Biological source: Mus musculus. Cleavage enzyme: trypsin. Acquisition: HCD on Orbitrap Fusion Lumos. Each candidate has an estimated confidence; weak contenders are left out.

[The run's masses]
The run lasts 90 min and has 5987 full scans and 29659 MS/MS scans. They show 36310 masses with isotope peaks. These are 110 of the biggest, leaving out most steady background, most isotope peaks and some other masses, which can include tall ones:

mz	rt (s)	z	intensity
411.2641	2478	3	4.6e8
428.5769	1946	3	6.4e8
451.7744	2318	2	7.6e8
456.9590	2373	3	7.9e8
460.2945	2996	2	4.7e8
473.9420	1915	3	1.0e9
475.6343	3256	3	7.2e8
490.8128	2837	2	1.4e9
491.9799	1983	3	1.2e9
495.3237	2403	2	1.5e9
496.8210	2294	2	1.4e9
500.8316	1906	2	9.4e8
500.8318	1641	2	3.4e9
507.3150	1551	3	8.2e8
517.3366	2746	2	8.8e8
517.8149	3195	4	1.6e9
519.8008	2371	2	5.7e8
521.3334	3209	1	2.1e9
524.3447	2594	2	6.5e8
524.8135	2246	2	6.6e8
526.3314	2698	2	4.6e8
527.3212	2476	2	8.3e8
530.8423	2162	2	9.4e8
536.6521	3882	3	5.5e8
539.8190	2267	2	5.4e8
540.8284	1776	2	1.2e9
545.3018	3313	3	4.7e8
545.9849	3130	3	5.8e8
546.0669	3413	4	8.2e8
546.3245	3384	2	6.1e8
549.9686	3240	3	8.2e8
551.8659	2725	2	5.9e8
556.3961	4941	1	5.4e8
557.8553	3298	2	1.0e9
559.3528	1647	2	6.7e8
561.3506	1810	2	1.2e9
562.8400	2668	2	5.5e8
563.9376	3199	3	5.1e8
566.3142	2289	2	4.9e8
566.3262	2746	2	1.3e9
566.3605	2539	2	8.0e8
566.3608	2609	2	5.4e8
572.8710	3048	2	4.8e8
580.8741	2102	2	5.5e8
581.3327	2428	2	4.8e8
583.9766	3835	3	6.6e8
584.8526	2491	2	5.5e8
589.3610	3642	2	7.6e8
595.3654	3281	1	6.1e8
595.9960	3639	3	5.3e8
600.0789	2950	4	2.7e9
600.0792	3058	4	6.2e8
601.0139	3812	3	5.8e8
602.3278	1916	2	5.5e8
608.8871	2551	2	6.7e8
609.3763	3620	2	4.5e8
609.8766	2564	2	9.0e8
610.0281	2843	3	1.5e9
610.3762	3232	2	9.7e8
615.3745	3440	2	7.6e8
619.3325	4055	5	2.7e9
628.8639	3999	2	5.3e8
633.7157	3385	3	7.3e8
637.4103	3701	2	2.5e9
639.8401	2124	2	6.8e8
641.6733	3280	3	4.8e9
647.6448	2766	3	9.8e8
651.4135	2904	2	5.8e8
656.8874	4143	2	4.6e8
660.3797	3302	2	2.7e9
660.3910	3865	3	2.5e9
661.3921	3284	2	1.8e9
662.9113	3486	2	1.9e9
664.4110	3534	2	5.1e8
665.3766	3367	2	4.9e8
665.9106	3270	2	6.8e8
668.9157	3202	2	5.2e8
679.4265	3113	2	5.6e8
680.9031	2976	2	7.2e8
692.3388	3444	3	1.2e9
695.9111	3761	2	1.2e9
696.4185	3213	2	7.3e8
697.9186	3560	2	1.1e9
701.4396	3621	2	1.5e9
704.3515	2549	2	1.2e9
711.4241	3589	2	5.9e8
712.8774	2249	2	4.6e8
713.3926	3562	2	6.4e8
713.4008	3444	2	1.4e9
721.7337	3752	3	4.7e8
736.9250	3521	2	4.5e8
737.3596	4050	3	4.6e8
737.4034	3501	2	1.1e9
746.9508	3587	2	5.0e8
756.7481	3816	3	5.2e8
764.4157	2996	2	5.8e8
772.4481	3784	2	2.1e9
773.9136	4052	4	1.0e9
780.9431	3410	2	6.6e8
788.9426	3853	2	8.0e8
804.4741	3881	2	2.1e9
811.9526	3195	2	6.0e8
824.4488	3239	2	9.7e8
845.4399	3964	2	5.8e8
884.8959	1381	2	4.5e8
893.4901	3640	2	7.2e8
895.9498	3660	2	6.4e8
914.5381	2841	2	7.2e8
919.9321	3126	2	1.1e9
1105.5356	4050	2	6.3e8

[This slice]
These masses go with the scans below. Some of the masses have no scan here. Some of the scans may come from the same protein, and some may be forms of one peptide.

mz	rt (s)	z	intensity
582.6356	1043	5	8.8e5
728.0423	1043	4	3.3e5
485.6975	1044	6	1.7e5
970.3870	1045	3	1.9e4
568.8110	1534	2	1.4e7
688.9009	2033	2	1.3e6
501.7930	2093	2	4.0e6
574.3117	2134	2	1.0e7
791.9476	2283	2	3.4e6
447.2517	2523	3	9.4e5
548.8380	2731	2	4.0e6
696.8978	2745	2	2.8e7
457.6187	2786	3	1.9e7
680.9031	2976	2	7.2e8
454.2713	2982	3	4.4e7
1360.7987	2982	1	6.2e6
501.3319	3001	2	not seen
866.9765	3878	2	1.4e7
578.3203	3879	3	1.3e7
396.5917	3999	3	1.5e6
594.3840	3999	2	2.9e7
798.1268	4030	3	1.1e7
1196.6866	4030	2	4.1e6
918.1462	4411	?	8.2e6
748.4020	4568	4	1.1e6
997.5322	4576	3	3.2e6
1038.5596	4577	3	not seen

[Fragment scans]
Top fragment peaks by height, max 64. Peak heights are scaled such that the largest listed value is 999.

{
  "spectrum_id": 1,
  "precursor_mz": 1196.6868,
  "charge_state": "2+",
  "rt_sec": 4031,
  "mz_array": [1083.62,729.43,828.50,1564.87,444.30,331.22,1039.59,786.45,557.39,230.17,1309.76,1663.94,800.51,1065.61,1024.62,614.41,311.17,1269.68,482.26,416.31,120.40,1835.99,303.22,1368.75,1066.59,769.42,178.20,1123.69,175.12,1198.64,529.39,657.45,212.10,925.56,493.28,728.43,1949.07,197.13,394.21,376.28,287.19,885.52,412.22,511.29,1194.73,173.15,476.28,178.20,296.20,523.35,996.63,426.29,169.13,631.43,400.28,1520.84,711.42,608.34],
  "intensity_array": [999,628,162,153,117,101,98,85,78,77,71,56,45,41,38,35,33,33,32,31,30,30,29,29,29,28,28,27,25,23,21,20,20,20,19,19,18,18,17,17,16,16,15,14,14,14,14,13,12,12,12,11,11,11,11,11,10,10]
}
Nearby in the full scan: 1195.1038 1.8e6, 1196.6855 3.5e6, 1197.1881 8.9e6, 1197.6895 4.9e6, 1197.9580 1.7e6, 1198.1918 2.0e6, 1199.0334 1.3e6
Putative peptide: (tmt)-TLLGDVPVVADPTVPNVTVTR
Confidence: near certain
Alternatives: none
Source protein: Rho GDP-dissociation inhibitor 2 (Arhgdib, Q61599)
Fragment matches: y10 (1083.62) | b5 (729.43) | b6 (828.50) | y15 (1564.87) | b2 (444.30) | b1 (331.22) | y7 (786.45) | b3 (557.39) | whole tag (230.17) | b11 (1309.76) | y16 (1663.94) | a6 (800.51) | y10-H2O (1065.61) | b8 (1024.62) | b4 (614.41) | internal VPN (311.17) | y12 (1269.68) | internal PVVAD (482.26) | a2 (416.31) | y18 (1835.99) | a1 (303.22) | y13 (1368.75) | y10-NH3 (1066.59) | y7-NH3 (769.42) | b9 (1123.69) | y1 (175.12) | y11 (1198.64) | a3 (529.39) | internal PN (212.10) | b7 (925.56) | y19 (1949.07) | internal VP (197.13) | y8 (885.52) | internal TVPN (412.22) | internal PNVTV (511.29) | b10 (1194.73) | y4 (476.28) | internal VPV (296.20) | a8 (996.63) | b2-H2O (426.29) | internal VP-CO (169.13) | b5-H2O (711.42) | internal PTVPNV (608.34)

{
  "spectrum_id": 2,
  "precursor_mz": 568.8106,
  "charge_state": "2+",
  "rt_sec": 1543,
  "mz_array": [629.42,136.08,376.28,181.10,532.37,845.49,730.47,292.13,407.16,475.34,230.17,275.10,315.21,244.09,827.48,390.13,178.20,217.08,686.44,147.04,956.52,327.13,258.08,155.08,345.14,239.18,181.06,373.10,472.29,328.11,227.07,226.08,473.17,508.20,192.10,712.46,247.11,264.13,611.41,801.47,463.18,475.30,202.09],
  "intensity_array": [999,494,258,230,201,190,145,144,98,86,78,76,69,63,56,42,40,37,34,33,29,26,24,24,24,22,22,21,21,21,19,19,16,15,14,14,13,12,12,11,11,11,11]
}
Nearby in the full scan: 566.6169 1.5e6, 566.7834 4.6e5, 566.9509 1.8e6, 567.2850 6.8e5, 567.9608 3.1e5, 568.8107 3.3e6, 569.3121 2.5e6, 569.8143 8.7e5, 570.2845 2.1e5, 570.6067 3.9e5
Putative peptide: YQDTPGVK(tmt)
Confidence: near certain
Alternatives: none
Source protein: ATP-citrate synthase (Acly, Q91V92)
Fragment matches: y4 (629.42) | immonium Y (136.08) | y1 (376.28) | y3 (532.37) | y6 (845.49) | y5 (730.47) | b2 (292.13) | b3 (407.16) | y2 (475.34) | whole tag (230.17) | b2-NH3 (275.10) | y4^2 (315.21) | internal QD (244.09) | y6-H2O (827.48) | b3-NH3 (390.13) | internal DT (217.08) | y7-NH3 (956.52) | internal QDT-H2O (327.13) | internal PG (155.08) | internal QDT (345.14) | b4 (508.20) | y5-H2O (712.46) | a2 (264.13) | y4-H2O (611.41)

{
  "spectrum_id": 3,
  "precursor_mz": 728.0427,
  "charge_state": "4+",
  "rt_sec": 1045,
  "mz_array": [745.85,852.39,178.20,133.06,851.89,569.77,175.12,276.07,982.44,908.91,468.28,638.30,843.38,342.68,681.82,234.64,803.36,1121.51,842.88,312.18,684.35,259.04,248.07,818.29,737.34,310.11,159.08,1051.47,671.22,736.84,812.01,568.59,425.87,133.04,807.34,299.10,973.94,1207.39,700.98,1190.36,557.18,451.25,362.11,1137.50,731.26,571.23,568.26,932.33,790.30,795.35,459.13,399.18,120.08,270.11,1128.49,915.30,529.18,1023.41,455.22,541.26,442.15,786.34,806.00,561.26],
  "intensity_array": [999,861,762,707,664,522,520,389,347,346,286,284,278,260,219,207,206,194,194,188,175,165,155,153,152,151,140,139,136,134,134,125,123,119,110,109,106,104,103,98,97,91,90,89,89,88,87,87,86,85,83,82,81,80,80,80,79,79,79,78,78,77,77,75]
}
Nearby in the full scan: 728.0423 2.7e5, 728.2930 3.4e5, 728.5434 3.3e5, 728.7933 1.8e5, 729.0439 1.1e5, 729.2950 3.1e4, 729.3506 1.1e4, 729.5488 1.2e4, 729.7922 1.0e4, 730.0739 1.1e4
Putative peptide: DC(cam)NSC(cam)GDHFNPDGASHGGPQDTDRHR
Confidence: near certain
Alternatives: none
Source protein: Copper chaperone for superoxide dismutase (Ccs, Q9WU84)
Fragment matches: y14^2 (745.85) | y16^2 M+1 (852.39) | y16^2 (851.89) | y10^2 (569.77) | y1 (175.12) | b2 (276.07) | y18^2 (982.44) | y17^2 (908.91) | y3 (468.28) | y11^2 (638.30) | y16-NH3^2 (843.38) | y5^2 (342.68) | y12^2 (681.82) | y3^2 (234.64) | y15^2 (803.36) | y10-NH3 (1121.51) | y16-H2O^2 (842.88) | y2 (312.18) | y5 (684.35) | a2 (248.07) | y14-NH3^2 (737.34) | internal GDH (310.11) | internal AS (159.08) | y14-H2O^2 (736.84) | y16^3 M+1 (568.59) | y11^3 (425.87) | immonium C(cam) (133.04) | y18-NH3^2 (973.94) | b10 (1207.39) | y19^3 (700.98) | b10-NH3 (1190.36) | y3-NH3 (451.25) | a3 (362.11) | y16^3 (568.26) | b4-H2O (459.13) | internal HFN (399.18) | immonium F (120.08) | internal PDG (270.11) | y21-NH3^2 (1128.49) | y7-H2O^2 (455.22) | y9^2 (541.26) | y10-NH3^2 (561.26)

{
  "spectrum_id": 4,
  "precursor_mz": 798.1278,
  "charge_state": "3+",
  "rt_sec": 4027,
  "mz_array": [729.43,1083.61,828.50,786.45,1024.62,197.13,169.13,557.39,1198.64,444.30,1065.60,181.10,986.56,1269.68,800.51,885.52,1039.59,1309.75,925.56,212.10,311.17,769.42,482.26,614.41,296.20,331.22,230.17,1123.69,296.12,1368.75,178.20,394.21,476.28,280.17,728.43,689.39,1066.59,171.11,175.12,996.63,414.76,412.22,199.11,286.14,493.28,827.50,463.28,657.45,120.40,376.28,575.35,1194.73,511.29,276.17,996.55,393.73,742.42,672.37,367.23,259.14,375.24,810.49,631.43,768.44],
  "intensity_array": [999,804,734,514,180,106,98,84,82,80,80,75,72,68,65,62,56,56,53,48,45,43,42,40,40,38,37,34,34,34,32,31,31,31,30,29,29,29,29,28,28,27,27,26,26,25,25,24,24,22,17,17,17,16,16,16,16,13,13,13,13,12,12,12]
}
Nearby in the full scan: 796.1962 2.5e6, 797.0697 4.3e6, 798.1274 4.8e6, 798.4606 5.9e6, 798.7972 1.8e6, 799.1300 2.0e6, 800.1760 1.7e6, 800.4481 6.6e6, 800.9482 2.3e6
Same neutral mass as scan 1, in a different charge state and at about the same time. The peaks in common include that scan's y1, y4, y7, y8, y10, y11, y12 and y13.
Putative peptide: (tmt)-TLLGDVPVVADPTVPNVTVTR
Confidence: near certain
Alternatives: none
Source protein: Rho GDP-dissociation inhibitor 2 (Arhgdib, Q61599)
Fragment matches: b5 (729.43) | y10 (1083.61) | b6 (828.50) | y7 (786.45) | b8 (1024.62) | internal VP (197.13) | internal VP-CO (169.13) | b3 (557.39) | y11 (1198.64) | b2 (444.30) | y10-H2O (1065.60) | internal PT-H2O (181.10) | y9 (986.56) | y12 (1269.68) | a6 (800.51) | y8 (885.52) | b11 (1309.75) | b7 (925.56) | internal PN (212.10) | internal VPN (311.17) | y7-NH3 (769.42) | internal PVVAD (482.26) | b4 (614.41) | internal VPV (296.20) | b1 (331.22) | whole tag (230.17) | b9 (1123.69) | y13 (1368.75) | y4 (476.28) | y6 (689.39) | y10-NH3 (1066.59) | internal LG (171.11) | y1 (175.12) | a8 (996.63) | internal TVPN (412.22) | internal PT (199.11) | internal LGD (286.14) | y5 (575.35) | b10 (1194.73) | internal PNVTV (511.29) | y2 (276.17) | y7^2 (393.73) | y6-NH3 (672.37) | internal PVVA (367.23) | y2-NH3 (259.14) | y3 (375.24) | b6-H2O (810.49) | y7-H2O (768.44)

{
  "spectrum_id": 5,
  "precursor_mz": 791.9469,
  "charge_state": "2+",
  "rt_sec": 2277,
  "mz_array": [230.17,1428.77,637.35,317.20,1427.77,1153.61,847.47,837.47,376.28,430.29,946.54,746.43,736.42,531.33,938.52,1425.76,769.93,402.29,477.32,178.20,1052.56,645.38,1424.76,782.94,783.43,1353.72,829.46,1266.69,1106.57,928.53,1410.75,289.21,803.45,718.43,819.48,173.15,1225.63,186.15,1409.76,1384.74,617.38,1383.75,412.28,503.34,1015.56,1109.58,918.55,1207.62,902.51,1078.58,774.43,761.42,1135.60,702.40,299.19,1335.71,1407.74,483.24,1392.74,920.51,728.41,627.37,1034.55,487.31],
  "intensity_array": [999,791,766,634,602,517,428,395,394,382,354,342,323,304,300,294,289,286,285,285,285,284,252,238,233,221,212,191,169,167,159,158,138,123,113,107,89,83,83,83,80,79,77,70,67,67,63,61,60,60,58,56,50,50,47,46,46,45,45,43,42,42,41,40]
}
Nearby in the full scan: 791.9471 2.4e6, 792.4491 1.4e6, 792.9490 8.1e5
Putative peptide: (tmt)-SITNTTVC(cam)TK(tmt)
Confidence: near certain
Alternatives: none
Source protein: Splicing factor 1 (Sf1, Q64213)
Fragment matches: whole tag (230.17) | y3 (637.35) | b1 (317.20) | y8 (1153.61) | b6 (847.47) | y5 (837.47) | y1 (376.28) | b2 (430.29) | b7 (946.54) | b5 (746.43) | y4 (736.42) | b3 (531.33) | y6 (938.52) | a2 (402.29) | y2 (477.32) | y7 (1052.56) | b4 (645.38) | parent-H2O^2 (782.94) | parent-NH3^2 (783.43) | b6-H2O (829.46) | y9 (1266.69) | b8 (1106.57) | b7-H2O (928.53) | a1 (289.21) | a5 (718.43) | a6 (819.48) | a4 (617.38) | b2-H2O (412.28) | a3 (503.34) | a7 (918.55) | b9 (1207.62) | a8 (1078.58) | y8-H2O (1135.60) | y6-H2O (920.51) | b5-H2O (728.41) | b4-H2O (627.37) | y7-H2O (1034.55)

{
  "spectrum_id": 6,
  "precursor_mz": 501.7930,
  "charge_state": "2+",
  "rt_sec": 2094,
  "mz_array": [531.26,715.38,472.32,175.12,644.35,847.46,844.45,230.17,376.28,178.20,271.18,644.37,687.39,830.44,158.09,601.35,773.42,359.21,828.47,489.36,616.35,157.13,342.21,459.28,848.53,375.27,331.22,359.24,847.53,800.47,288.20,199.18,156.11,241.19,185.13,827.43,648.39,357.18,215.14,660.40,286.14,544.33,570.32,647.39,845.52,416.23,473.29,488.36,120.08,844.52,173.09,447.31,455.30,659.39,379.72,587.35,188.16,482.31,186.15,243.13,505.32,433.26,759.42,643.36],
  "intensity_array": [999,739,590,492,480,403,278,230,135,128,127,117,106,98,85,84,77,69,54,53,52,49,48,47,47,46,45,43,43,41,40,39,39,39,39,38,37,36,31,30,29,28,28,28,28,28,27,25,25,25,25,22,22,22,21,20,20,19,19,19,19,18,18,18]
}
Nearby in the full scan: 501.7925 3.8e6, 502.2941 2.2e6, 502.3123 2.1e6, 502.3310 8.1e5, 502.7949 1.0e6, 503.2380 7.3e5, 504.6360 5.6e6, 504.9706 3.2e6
Putative peptide: (tmt)-EGDIAIR
Confidence: near certain
Alternatives: none
Source protein: Acyl-coenzyme A synthetase ACSM2, mitochondrial (Acsm2, Q8K0L3)
Fragment matches: b3 (531.26) | b5 (715.38) | y4 (472.32) | y1 (175.12) | b4 (644.35) | whole tag (230.17) | y2-NH3 (271.18) | y6 (644.37) | a5 (687.39) | y1-NH3 (158.09) | b1 (359.21) | b6 (828.47) | a4 (616.35) | internal IA-CO (157.13) | y3-NH3 (342.21) | a1 (331.22) | y3 (359.24) | a6 (800.47) | y2 (288.20) | internal IA (185.13) | internal GDIA (357.18) | internal GDI (286.14) | y5-NH3 (570.32) | b2 (416.23) | y4-NH3 (455.30) | y5 (587.35)

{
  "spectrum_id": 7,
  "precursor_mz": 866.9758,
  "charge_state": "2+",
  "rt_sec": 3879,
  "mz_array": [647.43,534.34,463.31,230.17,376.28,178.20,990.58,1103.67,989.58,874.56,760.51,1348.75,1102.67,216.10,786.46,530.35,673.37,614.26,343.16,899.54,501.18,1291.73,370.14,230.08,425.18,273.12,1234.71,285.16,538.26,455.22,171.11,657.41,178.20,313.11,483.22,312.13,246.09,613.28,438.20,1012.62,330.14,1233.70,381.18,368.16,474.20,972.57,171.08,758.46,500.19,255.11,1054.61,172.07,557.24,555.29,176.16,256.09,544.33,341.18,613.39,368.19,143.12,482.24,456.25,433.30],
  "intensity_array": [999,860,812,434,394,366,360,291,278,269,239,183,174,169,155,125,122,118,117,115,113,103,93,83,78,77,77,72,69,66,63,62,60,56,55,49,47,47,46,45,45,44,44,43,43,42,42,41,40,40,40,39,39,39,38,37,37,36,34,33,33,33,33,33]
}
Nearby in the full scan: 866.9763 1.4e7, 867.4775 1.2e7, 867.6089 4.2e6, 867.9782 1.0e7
Putative peptide: IGNTGGMLDNILASK(tmt)
Confidence: near certain
Alternatives: none
Source protein: ATP-citrate synthase (Acly, Q91V92)
Fragment matches: y4 (647.43) | y3 (534.34) | y2 (463.31) | whole tag (230.17) | y1 (376.28) | y7 (989.58) | y6 (874.56) | y5 (760.51) | y8 (1102.67) | internal NT (216.10) | b7-NH3 (614.26) | internal LDN (343.16) | internal DN (230.08) | internal GNT (273.12) | b3 (285.16) | b2 (171.11) | b6-NH3 (483.22) | internal GGM (246.09) | b7-H2O (613.28) | internal GNTG (330.14) | y9 (1233.70) | internal MLDN (474.20) | internal GNT-H2O (255.11) | internal GN (172.07) | b4-H2O (368.19) | a2 (143.12) | b6-H2O (482.24) | internal LDNI (456.25)

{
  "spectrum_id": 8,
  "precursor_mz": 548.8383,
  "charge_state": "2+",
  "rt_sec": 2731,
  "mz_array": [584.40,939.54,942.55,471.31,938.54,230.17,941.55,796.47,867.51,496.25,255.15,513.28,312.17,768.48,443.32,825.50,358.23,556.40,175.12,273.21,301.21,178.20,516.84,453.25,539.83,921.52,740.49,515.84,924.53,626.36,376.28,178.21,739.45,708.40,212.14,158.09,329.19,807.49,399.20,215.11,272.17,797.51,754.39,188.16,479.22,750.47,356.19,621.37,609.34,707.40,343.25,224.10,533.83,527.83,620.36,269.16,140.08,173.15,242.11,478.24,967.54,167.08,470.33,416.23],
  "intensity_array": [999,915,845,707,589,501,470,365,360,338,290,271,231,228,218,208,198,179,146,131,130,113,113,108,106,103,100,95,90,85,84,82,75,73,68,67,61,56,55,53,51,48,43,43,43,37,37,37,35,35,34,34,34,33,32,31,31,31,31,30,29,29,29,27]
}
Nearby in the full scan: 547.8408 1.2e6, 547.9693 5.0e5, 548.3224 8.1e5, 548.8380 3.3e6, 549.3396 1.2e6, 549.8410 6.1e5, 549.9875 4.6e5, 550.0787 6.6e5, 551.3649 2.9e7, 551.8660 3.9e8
Putative peptide: (tmt)-AGLLPSGPR
Confidence: near certain
Alternatives: none
Source protein: NADPH:adrenodoxin oxidoreductase, mitochondrial (Fdxr, Q61578)
Fragment matches: b4 (584.40) | b3 (471.31) | whole tag (230.17) | y8 (796.47) | y5-NH3 (496.25) | y2-NH3 (255.15) | y5 (513.28) | y3-NH3 (312.17) | b6 (768.48) | a3 (443.32) | b7 (825.50) | b2 (358.23) | a4 (556.40) | y1 (175.12) | a1 (273.21) | b1 (301.21) | parent-H2O^2 (539.83) | a6 (740.49) | y6 (626.36) | y7 (739.45) | y1-NH3 (158.09) | y3 (329.19) | b7-H2O (807.49) | y4-NH3 (399.20) | y2 (272.17) | a7 (797.51) | b6-H2O (750.47) | y6-NH3 (609.34) | internal PSG-H2O (224.10) | internal PSG (242.11) | y4 (416.23)

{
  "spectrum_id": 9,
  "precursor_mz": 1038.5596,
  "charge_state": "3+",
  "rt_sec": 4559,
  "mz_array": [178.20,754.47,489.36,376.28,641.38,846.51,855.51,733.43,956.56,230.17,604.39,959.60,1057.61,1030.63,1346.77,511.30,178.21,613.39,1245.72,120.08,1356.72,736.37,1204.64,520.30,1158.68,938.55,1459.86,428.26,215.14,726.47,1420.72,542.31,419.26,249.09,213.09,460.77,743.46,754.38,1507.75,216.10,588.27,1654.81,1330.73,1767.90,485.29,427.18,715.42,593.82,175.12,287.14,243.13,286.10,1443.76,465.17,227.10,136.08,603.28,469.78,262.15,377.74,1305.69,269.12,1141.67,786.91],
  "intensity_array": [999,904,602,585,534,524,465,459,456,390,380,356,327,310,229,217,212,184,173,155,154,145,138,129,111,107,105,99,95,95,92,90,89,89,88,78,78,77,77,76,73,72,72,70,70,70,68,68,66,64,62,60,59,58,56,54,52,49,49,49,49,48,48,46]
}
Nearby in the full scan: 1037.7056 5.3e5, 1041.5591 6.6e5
Putative peptide: (tmt)-GPTGVITTTM(ox)TDSFLTSQALLEDLK(tmt)
Confidence: near certain
Alternatives: none
Source protein: NADPH:adrenodoxin oxidoreductase, mitochondrial (Fdxr, Q61578)
Fragment matches: b6 (754.47) | y2 (489.36) | y1 (376.28) | b5 (641.38) | y5 (846.51) | b7 (855.51) | y4 (733.43) | b8 (956.56) | whole tag (230.17) | y3 (604.39) | y6 (959.60) | b9 (1057.61) | y7 (1030.63) | y10 (1346.77) | a5 (613.39) | y9 (1245.72) | immonium F (120.08) | y23-H2O^2 (1356.72) | b10 (1204.64) | b8-H2O (938.55) | y11 (1459.86) | internal IT (215.14) | a6 (726.47) | b12 (1420.72) | b4 (542.31) | internal TM(ox) (249.09) | b13 (1507.75) | internal SQ (216.10) | b14 (1654.81) | b15 (1767.90) | b3 (485.29) | y4-H2O (715.42) | internal SQA (287.14) | internal LE (243.13) | b13-CH4SO (1443.76) | internal TM(ox)TD (465.17) | b11 (1305.69) | internal SQA-H2O (269.12) | y8-NH3 (1141.67)

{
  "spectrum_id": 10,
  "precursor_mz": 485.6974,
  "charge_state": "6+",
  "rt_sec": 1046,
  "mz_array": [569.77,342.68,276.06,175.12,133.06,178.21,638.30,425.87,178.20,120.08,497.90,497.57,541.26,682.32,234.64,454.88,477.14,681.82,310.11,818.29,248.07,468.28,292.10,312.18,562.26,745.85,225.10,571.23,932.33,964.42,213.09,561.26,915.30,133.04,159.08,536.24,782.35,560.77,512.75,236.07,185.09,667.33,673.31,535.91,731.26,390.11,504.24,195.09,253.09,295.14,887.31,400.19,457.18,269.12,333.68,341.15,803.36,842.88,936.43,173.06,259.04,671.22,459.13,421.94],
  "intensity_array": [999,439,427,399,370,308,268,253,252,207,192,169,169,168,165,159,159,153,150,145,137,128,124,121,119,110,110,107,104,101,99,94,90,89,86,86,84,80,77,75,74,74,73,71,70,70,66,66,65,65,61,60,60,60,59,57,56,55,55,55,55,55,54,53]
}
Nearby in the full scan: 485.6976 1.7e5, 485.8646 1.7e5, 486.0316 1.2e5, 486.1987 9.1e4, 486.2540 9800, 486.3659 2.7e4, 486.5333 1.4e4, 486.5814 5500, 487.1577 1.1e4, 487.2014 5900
The same neutral mass as scan 3, in a different charge state and at about the same time. Recurring here: scan 3's y5^2, y9^2, y10^2, y11^2, y11^3, y12^2, y14^2 and y15^2.
Putative peptide: DC(cam)NSC(cam)GDHFNPDGASHGGPQDTDRHR
Confidence: near certain
Alternatives: none
Source protein: Copper chaperone for superoxide dismutase (Ccs, Q9WU84)
Fragment matches: y10^2 (569.77) | y5^2 (342.68) | b2 (276.06) | y1 (175.12) | y11^2 (638.30) | y11^3 (425.87) | immonium F (120.08) | y14^3 M+1 (497.90) | y14^3 (497.57) | y9^2 (541.26) | y12^2 M+1 (682.32) | y3^2 (234.64) | y12^3 (454.88) | b4 (477.14) | y12^2 (681.82) | internal GDH (310.11) | a2 (248.07) | y3 (468.28) | y2 (312.18) | y14^2 (745.85) | internal SH (225.10) | internal PD (213.09) | y10-NH3^2 (561.26) | immonium C(cam) (133.04) | internal AS (159.08) | y15^3 M+1 (536.24) | y6-NH3 (782.35) | y10-H2O^2 (560.77) | y8^2 (512.75) | internal PD-CO (185.09) | y5-NH3 (667.33) | y15^3 (535.91) | b3 (390.11) | y8-NH3^2 (504.24) | internal HG (195.09) | internal DH (253.09) | y6^2 (400.19) | internal GDHF (457.18) | y5-H2O^2 (333.68) | internal PQD (341.15) | y15^2 (803.36) | y16-H2O^2 (842.88) | internal GD (173.06) | b4-H2O (459.13)

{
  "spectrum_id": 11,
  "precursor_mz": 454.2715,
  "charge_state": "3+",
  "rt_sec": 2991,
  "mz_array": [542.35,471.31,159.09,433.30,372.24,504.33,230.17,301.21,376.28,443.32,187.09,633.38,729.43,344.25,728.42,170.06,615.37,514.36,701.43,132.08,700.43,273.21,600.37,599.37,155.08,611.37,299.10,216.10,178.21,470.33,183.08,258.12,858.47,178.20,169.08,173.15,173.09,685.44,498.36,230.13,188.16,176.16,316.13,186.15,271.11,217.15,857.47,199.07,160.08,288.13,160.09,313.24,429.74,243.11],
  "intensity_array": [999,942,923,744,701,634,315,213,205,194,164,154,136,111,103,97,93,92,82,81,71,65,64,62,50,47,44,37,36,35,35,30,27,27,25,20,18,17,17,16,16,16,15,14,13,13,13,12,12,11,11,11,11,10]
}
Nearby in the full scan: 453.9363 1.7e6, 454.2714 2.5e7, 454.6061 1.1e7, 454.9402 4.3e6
Putative peptide: (tmt)-AAVAWEAGK(tmt)
Confidence: very likely
Alternatives: none
Fragment matches: b4 (542.35) | b3 (471.31) | immonium W (159.09) | y2 (433.30) | b2 (372.24) | y3 (504.33) | whole tag (230.17) | b1 (301.21) | y1 (376.28) | a3 (443.32) | y4 (633.38) | a2 (344.25) | y4-H2O (615.37) | a4 (514.36) | a1 (273.21) | internal AW (258.12) | internal AW-CO (230.13) | internal WE (316.13) | y2^2 (217.15) | b6 (857.47) | internal WE-CO (288.13)

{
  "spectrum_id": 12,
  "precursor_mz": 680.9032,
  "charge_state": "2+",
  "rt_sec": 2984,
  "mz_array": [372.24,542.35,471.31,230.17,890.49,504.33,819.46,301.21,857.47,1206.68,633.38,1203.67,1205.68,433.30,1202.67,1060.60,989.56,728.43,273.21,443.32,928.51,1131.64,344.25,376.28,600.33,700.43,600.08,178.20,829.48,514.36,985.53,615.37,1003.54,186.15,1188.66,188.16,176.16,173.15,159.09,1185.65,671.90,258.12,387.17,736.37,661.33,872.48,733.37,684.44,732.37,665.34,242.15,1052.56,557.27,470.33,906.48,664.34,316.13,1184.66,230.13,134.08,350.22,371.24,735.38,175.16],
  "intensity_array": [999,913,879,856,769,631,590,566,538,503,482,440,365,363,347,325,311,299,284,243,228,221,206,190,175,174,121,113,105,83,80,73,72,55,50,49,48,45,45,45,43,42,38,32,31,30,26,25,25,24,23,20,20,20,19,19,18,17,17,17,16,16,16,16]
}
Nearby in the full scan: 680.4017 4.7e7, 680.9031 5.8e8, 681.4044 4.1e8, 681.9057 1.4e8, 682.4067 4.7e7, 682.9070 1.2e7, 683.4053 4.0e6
Same neutral mass as scan 11, in a different charge state and at about the same time. The peaks in common include scan 11's b2, b3, b4, b6, y1, y2, y3 and y4.
Putative peptide: (tmt)-AAVAWEAGK(tmt)
Confidence: very likely
Alternatives: none
Fragment matches: b2 (372.24) | b4 (542.35) | b3 (471.31) | whole tag (230.17) | y6 (890.49) | y3 (504.33) | y5 (819.46) | b1 (301.21) | b6 (857.47) | y4 (633.38) | y2 (433.30) | y8 (1060.60) | y7 (989.56) | b5 (728.43) | a1 (273.21) | a3 (443.32) | b7 (928.51) | a2 (344.25) | y1 (376.28) | a5 (700.43) | a6 (829.48) | a4 (514.36) | b8 (985.53) | y4-H2O (615.37) | immonium W (159.09) | parent-H2O^2 (671.90) | internal AW (258.12) | internal AWE (387.17) | y6-H2O (872.48) | internal AVA (242.15) | internal WE (316.13) | internal AW-CO (230.13)

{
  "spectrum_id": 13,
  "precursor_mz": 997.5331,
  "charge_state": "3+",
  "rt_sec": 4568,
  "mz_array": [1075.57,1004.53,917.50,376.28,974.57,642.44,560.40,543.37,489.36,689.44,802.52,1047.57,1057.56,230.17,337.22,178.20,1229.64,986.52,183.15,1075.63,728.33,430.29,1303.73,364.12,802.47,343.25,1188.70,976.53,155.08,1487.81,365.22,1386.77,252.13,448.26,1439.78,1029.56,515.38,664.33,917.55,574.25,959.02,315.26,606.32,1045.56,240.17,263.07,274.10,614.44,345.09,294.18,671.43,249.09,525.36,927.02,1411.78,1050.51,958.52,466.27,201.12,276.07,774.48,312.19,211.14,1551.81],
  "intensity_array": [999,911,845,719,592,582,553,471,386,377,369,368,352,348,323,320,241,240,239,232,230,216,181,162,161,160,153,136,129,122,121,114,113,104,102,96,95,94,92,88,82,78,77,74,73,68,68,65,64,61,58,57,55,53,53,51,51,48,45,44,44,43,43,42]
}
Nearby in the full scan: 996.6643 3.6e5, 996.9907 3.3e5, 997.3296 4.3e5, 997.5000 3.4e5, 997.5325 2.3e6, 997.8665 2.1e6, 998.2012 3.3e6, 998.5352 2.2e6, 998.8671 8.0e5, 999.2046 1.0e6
Putative peptide: (tmt)-LSLVC(cam)DSAPGPITM(ox)DLTGDLEALK(tmt)
Confidence: near certain
Alternatives: none
Source protein: Rho GDP-dissociation inhibitor 2 (Arhgdib, Q61599)
Fragment matches: b8 (1075.57) | b7 (1004.53) | b6 (917.50) | y1 (376.28) | y7 (974.57) | b4 (642.44) | y3 (560.40) | b3 (543.37) | y2 (489.36) | y4 (689.44) | y5 (802.52) | a8 (1047.57) | b8-H2O (1057.56) | whole tag (230.17) | b10 (1229.64) | b7-H2O (986.52) | internal PI-CO (183.15) | b2 (430.29) | y10 (1303.73) | internal TM(ox)D (364.12) | b5 (802.47) | b1 (343.25) | y9 (1188.70) | a7 (976.53) | internal PG (155.08) | y12-CH4SO (1487.81) | internal PGPI (365.22) | y11-CH4SO (1386.77) | internal PGP (252.13) | b12 (1439.78) | a3 (515.38) | y6 (917.55) | internal PITM(ox)D (574.25) | y16^2 M+1 (959.02) | a1 (315.26) | internal M(ox)D (263.07) | internal DSA (274.10) | a4 (614.44) | internal PIT-H2O (294.18) | y4-H2O (671.43) | internal TM(ox) (249.09) | b3-H2O (525.36) | a12 (1411.78) | y16^2 (958.52) | internal PGPIT (466.27) | internal SL (201.12) | internal C(cam)D (276.07) | a5 (774.48) | internal PIT (312.19) | internal PI (211.14) | y12 (1551.81)

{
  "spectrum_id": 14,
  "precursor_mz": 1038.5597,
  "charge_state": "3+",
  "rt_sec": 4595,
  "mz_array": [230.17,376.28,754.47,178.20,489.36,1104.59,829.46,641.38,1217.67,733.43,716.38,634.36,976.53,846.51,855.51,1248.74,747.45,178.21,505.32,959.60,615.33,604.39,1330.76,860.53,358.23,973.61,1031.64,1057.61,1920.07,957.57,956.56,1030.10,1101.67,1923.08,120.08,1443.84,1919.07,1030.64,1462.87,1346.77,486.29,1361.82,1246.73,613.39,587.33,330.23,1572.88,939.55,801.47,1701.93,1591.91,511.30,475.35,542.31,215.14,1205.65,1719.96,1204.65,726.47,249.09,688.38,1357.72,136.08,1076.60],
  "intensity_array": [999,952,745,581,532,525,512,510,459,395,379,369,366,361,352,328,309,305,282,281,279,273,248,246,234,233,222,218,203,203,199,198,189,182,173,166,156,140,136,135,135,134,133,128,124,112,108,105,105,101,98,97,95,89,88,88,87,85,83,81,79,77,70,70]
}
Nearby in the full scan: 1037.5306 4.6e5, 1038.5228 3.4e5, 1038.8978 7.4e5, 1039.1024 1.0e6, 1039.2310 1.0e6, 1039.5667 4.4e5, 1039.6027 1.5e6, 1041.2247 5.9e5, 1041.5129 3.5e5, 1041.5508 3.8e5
The same precursor as scan 9. Shared peaks include that scan's y1, y2, y3, y4, y5, y6, y7 and y10.
Putative peptide: (tmt)-GPTGVITTTM(ox)TDSFLTSQALLEDLK(tmt)
Confidence: near certain
Alternatives: none
Source protein: NADPH:adrenodoxin oxidoreductase, mitochondrial (Fdxr, Q61578)
Fragment matches: whole tag (230.17) | y1 (376.28) | b6 (754.47) | y2 (489.36) | b5 (641.38) | y4 (733.43) | y5 (846.51) | b7 (855.51) | y6 (959.60) | y3 (604.39) | b9 (1057.61) | b8 M+1 (957.57) | b8 (956.56) | immonium F (120.08) | y7 (1030.64) | y10 (1346.77) | a5 (613.39) | b4 (542.31) | b10 M+1 (1205.65) | b10 (1204.65) | a6 (726.47)

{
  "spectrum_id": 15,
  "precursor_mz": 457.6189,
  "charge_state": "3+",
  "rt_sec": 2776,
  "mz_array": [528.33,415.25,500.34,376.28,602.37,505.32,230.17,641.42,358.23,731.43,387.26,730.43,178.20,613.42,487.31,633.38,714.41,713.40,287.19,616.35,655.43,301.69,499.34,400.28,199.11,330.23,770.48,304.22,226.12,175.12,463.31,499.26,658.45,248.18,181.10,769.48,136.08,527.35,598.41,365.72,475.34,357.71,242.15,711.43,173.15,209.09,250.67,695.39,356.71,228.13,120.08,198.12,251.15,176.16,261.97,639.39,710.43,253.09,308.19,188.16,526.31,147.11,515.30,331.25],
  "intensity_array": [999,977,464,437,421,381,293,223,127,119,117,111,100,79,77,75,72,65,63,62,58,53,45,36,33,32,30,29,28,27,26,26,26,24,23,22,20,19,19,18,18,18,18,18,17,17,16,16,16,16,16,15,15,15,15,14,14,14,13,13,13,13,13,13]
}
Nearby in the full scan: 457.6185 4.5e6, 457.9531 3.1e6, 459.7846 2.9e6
Putative peptide: (tmt)-QGLLQPEK(tmt)
Confidence: very likely
Alternatives: none
Fragment matches: b3 (528.33) | b2 (415.25) | a3 (500.34) | y1 (376.28) | y3 (602.37) | y2 (505.32) | whole tag (230.17) | b4 (641.42) | b1 (358.23) | a2 (387.26) | y4 (730.43) | a4 (613.42) | y2-H2O (487.31) | y4-NH3 (713.40) | y3^2 (301.69) | a1 (330.23) | internal QP (226.12) | b5 (769.48) | y4^2 (365.72) | internal LQ (242.15) | y4-H2O^2 (356.71) | internal QP-CO (198.12)

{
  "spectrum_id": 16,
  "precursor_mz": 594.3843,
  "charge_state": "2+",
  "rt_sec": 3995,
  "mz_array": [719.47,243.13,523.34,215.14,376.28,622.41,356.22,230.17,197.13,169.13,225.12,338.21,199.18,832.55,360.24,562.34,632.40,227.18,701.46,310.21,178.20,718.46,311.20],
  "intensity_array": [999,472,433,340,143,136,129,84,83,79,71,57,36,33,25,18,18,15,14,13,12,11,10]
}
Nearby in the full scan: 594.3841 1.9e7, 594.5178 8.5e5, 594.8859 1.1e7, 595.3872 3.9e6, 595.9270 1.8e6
Putative peptide: EILIPVFK(tmt)
Confidence: near certain
Alternatives: none
Source protein: ATP-citrate synthase (Acly, Q91V92)
Fragment matches: y4 (719.47) | b2 (243.13) | y2 (523.34) | a2 (215.14) | y1 (376.28) | y3 (622.41) | b3 (356.22) | whole tag (230.17) | internal PV (197.13) | internal PV-CO (169.13) | b2-H2O (225.12) | b3-H2O (338.21) | internal IL-CO (199.18) | y5 (832.55) | y4^2 (360.24) | internal IL (227.18) | y4-H2O (701.46) | internal IPV (310.21)

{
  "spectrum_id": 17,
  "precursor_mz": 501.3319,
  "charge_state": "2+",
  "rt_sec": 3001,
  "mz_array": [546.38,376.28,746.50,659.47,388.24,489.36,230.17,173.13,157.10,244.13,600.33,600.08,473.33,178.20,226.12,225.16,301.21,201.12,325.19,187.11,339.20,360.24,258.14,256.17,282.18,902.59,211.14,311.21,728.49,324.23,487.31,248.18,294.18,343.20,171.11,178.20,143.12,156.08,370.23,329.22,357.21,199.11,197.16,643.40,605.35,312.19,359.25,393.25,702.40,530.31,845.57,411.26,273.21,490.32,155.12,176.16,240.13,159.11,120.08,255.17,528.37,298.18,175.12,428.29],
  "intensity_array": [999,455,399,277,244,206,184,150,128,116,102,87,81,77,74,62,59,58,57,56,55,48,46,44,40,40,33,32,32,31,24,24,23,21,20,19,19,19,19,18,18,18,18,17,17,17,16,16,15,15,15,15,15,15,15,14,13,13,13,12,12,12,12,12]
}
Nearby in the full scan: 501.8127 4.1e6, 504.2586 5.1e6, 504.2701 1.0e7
Putative peptide: VGVSLGLK(tmt)
Confidence: near certain
Alternatives: none
Source protein: Thymidine phosphorylase (Tymp, Q99N42)
Fragment matches: y3 (546.38) | y1 (376.28) | y5 (746.50) | y4 (659.47) | y2 (489.36) | whole tag (230.17) | internal SL-CO (173.13) | b2 (157.10) | internal GVS (244.13) | internal GVS-H2O (226.12) | internal SL (201.12) | b4-H2O (325.19) | internal VS (187.11) | internal SLG (258.14) | b3 (256.17) | y7 (902.59) | y5-H2O (728.49) | b4 (343.20) | internal LG (171.11) | internal LG-CO (143.12) | internal GVSL (357.21) | y1-NH3 (359.25) | y6 (845.57) | internal SLG-H2O (240.13) | internal VS-CO (159.11) | y3-H2O (528.37)

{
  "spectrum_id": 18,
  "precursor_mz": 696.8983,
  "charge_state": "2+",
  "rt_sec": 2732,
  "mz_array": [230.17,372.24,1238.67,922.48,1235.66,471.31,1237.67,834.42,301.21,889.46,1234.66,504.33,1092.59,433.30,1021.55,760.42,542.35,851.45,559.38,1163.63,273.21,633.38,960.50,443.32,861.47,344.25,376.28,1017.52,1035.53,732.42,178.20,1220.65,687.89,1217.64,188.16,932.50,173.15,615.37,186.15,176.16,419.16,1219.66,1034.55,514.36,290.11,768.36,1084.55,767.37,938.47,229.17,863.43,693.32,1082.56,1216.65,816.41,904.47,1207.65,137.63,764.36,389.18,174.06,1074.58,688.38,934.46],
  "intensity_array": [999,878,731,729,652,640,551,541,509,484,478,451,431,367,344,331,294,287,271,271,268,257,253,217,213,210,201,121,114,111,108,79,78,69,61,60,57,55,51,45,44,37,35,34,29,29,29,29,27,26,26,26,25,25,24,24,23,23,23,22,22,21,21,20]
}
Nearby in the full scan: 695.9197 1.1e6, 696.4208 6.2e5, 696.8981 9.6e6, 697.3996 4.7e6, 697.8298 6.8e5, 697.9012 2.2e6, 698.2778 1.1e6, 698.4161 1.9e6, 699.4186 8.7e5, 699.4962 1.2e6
Putative peptide: (tmt)-QIAW(diox)EQK(tmt)
Confidence: very likely
Alternatives: none
Source protein: DNA polymerase zeta catalytic subunit (Rev3l, Q61493)
Fragment matches: whole tag (230.17) | y5 (922.48) | b2 (471.31) | y4-NH3 (834.42) | b5 (889.46) | y2 (504.33) | b4 (760.42) | b3 (542.35) | y4 (851.45) | y3 (633.38) | a2 (443.32) | a5 (861.47) | y1 (376.28) | b6 (1017.52) | a4 (732.42) | parent-H2O^2 (687.89) | y3-H2O (615.37) | internal AW(diox)E (419.16) | a3 (514.36) | y5-H2O (904.47) | parent-NH3^2 (688.38)

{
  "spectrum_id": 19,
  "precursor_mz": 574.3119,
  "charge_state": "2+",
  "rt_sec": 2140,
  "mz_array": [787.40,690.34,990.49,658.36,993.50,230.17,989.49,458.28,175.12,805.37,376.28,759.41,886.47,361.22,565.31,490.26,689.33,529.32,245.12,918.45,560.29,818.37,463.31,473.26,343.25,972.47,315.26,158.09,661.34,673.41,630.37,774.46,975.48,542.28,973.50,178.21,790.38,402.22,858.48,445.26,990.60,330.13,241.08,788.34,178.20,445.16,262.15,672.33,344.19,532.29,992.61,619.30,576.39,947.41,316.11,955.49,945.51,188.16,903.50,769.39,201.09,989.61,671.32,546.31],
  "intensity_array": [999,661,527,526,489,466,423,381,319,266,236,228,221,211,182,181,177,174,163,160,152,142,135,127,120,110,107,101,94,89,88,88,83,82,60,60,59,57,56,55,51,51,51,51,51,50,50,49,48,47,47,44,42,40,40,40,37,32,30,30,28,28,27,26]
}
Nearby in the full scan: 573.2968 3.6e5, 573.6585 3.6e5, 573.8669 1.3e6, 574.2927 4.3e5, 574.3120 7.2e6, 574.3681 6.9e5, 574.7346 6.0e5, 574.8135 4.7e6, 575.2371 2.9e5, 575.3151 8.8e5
Putative peptide: (tmt)-LDAEEVSR
Confidence: near certain
Alternatives: none
Source protein: NADPH:adrenodoxin oxidoreductase, mitochondrial (Fdxr, Q61578)
Fragment matches: b5 (787.40) | y6 (690.34) | b4 (658.36) | whole tag (230.17) | b2 (458.28) | y1 (175.12) | y7 (805.37) | a5 (759.41) | b6 (886.47) | y3 (361.22) | parent-H2O^2 (565.31) | y4 (490.26) | b3 (529.32) | y2-NH3 (245.12) | b1 (343.25) | a1 (315.26) | y1-NH3 (158.09) | a4 (630.37) | b7 (973.50) | a6 (858.48) | internal AEE (330.13) | y7-NH3 (788.34) | internal DAEE (445.16) | y2 (262.15) | y6-H2O (672.33) | y3-NH3 (344.19) | y5 (619.30) | internal DAE (316.11) | b7-H2O (955.49) | a7 (945.51) | b5-H2O (769.39) | internal AE (201.09)

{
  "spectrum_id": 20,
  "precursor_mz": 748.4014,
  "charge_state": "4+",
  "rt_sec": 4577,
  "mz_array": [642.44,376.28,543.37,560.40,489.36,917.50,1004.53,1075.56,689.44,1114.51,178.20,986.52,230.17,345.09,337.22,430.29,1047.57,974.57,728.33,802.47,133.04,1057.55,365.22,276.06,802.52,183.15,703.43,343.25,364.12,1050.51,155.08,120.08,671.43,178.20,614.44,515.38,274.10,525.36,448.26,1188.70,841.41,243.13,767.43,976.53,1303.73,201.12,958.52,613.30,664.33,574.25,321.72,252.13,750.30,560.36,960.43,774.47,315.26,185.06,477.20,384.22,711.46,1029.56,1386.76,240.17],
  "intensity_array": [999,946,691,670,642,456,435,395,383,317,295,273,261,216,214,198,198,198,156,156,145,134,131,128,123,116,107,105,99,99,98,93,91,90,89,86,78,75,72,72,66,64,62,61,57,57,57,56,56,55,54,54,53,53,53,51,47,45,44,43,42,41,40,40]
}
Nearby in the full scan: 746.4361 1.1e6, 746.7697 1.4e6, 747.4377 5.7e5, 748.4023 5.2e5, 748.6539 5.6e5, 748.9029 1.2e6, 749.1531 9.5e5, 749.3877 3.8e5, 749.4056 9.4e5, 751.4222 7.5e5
Same neutral mass as scan 13, in a different charge state and at about the same time. Shared peaks include that scan's y2, y3, y4, y5, y7, y9, y10 and y16^2.
Putative peptide: (tmt)-LSLVC(cam)DSAPGPITM(ox)DLTGDLEALK(tmt)
Confidence: near certain
Alternatives: none
Source protein: Rho GDP-dissociation inhibitor 2 (Arhgdib, Q61599)
Fragment matches: b4 (642.44) | y1 (376.28) | b3 (543.37) | y3 (560.40) | y2 (489.36) | b6 (917.50) | b7 (1004.53) | b8 (1075.56) | y4 (689.44) | b7-H2O (986.52) | whole tag (230.17) | b2 (430.29) | a8 (1047.57) | y7 (974.57) | b5 (802.47) | immonium C(cam) (133.04) | b8-H2O (1057.55) | internal PGPI (365.22) | internal C(cam)D (276.06) | y5 (802.52) | b1 (343.25) | internal TM(ox)D (364.12) | internal PG (155.08) | y4-H2O (671.43) | a4 (614.44) | a3 (515.38) | internal DSA (274.10) | b3-H2O (525.36) | y9 (1188.70) | internal LE (243.13) | a7 (976.53) | y10 (1303.73) | internal SL (201.12) | y16^2 (958.52) | internal PGPITM(ox) (613.30) | internal PITM(ox)D (574.25) | internal PGP (252.13) | a5 (774.47) | a1 (315.26) | internal ITM(ox)D (477.20) | y11-CH4SO (1386.76)

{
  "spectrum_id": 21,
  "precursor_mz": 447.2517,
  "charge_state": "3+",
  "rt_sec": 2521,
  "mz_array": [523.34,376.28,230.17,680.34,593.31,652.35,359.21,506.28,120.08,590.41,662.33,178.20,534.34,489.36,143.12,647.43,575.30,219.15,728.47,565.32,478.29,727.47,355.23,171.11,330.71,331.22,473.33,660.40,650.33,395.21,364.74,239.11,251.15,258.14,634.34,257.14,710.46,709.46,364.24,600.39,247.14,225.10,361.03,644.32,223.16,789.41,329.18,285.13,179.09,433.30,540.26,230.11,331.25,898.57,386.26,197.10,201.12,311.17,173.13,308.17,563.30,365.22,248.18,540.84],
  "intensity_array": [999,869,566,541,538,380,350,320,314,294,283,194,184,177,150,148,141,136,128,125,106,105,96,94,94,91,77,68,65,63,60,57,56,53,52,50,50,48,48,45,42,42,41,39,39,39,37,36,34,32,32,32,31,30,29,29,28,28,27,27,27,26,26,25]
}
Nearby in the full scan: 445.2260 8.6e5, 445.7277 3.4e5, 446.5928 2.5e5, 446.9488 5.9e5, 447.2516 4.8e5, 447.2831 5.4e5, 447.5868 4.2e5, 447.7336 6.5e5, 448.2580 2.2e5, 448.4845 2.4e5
Putative peptide: (tmt)-EFSSHFK(tmt)
Confidence: near certain
Alternatives: none
Source protein: F-box only protein 30 (Fbxo30, Q8BJL1)
Fragment matches: y2 (523.34) | y1 (376.28) | whole tag (230.17) | b4 (680.34) | b3 (593.31) | a4 (652.35) | b1 (359.21) | b2 (506.28) | immonium F (120.08) | b4-H2O (662.33) | b3-H2O (575.30) | a3 (565.32) | a2 (478.29) | y3^2 (330.71) | a1 (331.22) | y3 (660.40) | internal HF-CO (257.14) | internal SH (225.10) | internal HF (285.13) | internal SH-CO (197.10) | y4-H2O^2 (365.22)

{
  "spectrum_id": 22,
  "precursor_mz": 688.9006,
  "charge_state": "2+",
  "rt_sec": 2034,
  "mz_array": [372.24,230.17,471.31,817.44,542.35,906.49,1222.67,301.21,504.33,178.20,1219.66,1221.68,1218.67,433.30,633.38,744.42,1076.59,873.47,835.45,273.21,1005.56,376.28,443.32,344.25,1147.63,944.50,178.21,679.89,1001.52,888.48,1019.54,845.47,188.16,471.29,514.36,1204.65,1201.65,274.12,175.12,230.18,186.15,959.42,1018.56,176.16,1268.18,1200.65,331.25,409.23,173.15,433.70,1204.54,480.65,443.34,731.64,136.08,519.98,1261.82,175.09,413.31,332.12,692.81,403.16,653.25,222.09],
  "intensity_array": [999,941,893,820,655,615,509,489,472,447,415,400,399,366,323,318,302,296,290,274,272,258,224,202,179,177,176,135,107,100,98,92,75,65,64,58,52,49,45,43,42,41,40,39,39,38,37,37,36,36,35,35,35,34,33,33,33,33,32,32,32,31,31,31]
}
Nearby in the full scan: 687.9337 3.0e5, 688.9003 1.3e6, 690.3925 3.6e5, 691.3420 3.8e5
Compared with scan 18, this peptide measures about 16.00 Da lighter. Shared peaks include that scan's b2, b3, y1, y2 and y3. Shifted by that mass: that scan's b4 to 744.42, b5 to 873.47, b6 to 1001.52, y4 to 835.45, y5 to 906.49.
Putative peptide: (tmt)-QIAW(ox)EQK(tmt)
Confidence: very likely
Alternatives: none
Source protein: DNA polymerase zeta catalytic subunit (Rev3l, Q61493)
Fragment matches: whole tag (230.17) | b2 (471.31) | y4-H2O (817.44) | b3 (542.35) | y5 (906.49) | y2 (504.33) | y3 (633.38) | b4 (744.42) | b5 (873.47) | y4 (835.45) | y1 (376.28) | a2 (443.32) | parent-H2O^2 (679.89) | b6 (1001.52) | y5-H2O (888.48) | a5 (845.47) | a3 (514.36) | internal AW(ox) (274.12) | y4-H2O^2 (409.23) | internal W(ox)E (332.12) | internal AW(ox)E (403.16)

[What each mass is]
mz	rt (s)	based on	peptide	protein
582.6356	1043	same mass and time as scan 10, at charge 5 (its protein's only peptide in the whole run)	DC(cam)NSC(cam)GDHFNPDGASHGGPQDTDRHR	Ccs (rests on one peptide)
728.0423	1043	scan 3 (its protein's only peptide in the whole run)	DC(cam)NSC(cam)GDHFNPDGASHGGPQDTDRHR	Ccs (rests on one peptide)
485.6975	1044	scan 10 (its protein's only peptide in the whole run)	DC(cam)NSC(cam)GDHFNPDGASHGGPQDTDRHR	Ccs (rests on one peptide)
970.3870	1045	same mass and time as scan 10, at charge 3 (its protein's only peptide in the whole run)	DC(cam)NSC(cam)GDHFNPDGASHGGPQDTDRHR	Ccs (rests on one peptide)
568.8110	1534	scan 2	YQDTPGVK(tmt)	Acly
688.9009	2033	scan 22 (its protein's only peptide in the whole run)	(tmt)-QIAW(ox)EQK(tmt)	Rev3l (rests on one peptide)
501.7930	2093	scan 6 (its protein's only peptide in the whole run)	(tmt)-EGDIAIR	Acsm2 (rests on one peptide)
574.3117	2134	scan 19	(tmt)-LDAEEVSR	Fdxr
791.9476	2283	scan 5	(tmt)-SITNTTVC(cam)TK(tmt)	Sf1
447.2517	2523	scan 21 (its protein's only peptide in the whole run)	(tmt)-EFSSHFK(tmt)	Fbxo30 (rests on one peptide)
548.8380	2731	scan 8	(tmt)-AGLLPSGPR	Fdxr
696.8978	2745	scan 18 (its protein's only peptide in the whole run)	(tmt)-QIAW(diox)EQK(tmt)	Rev3l (rests on one peptide)
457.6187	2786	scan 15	(tmt)-QGLLQPEK(tmt)	-
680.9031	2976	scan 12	(tmt)-AAVAWEAGK(tmt)	-
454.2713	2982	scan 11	(tmt)-AAVAWEAGK(tmt)	-
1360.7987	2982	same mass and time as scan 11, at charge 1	(tmt)-AAVAWEAGK(tmt)	-
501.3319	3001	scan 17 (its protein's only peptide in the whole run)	VGVSLGLK(tmt)	Tymp (rests on one peptide)
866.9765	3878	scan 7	IGNTGGMLDNILASK(tmt)	Acly
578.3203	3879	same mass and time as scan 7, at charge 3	IGNTGGMLDNILASK(tmt)	Acly
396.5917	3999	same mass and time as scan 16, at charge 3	EILIPVFK(tmt)	Acly
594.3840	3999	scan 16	EILIPVFK(tmt)	Acly
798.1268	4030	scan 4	(tmt)-TLLGDVPVVADPTVPNVTVTR	Arhgdib
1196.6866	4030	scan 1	(tmt)-TLLGDVPVVADPTVPNVTVTR	Arhgdib
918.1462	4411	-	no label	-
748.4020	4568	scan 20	(tmt)-LSLVC(cam)DSAPGPITM(ox)DLTGDLEALK(tmt)	Arhgdib
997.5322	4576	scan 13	(tmt)-LSLVC(cam)DSAPGPITM(ox)DLTGDLEALK(tmt)	Arhgdib
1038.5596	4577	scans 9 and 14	(tmt)-GPTGVITTTM(ox)TDSFLTSQALLEDLK(tmt)	Fdxr

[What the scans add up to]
- Scans 1, 4, 13 and 20: 2 peptides of Rho GDP-dissociation inhibitor 2 (Arhgdib, Q61599). These scans cover residues 50-94 of its 200 residues.
- Scans 2, 7 and 16: 3 peptides of ATP-citrate synthase (Acly, Q91V92). These scans cover residues 537-544, 626-640 and 694-701 of its 1091 residues.
- Scans 8, 9, 14 and 19: 3 peptides of NADPH:adrenodoxin oxidoreductase, mitochondrial (Fdxr, Q61578). These scans cover residues 405-438 and 464-471 of its 494 residues.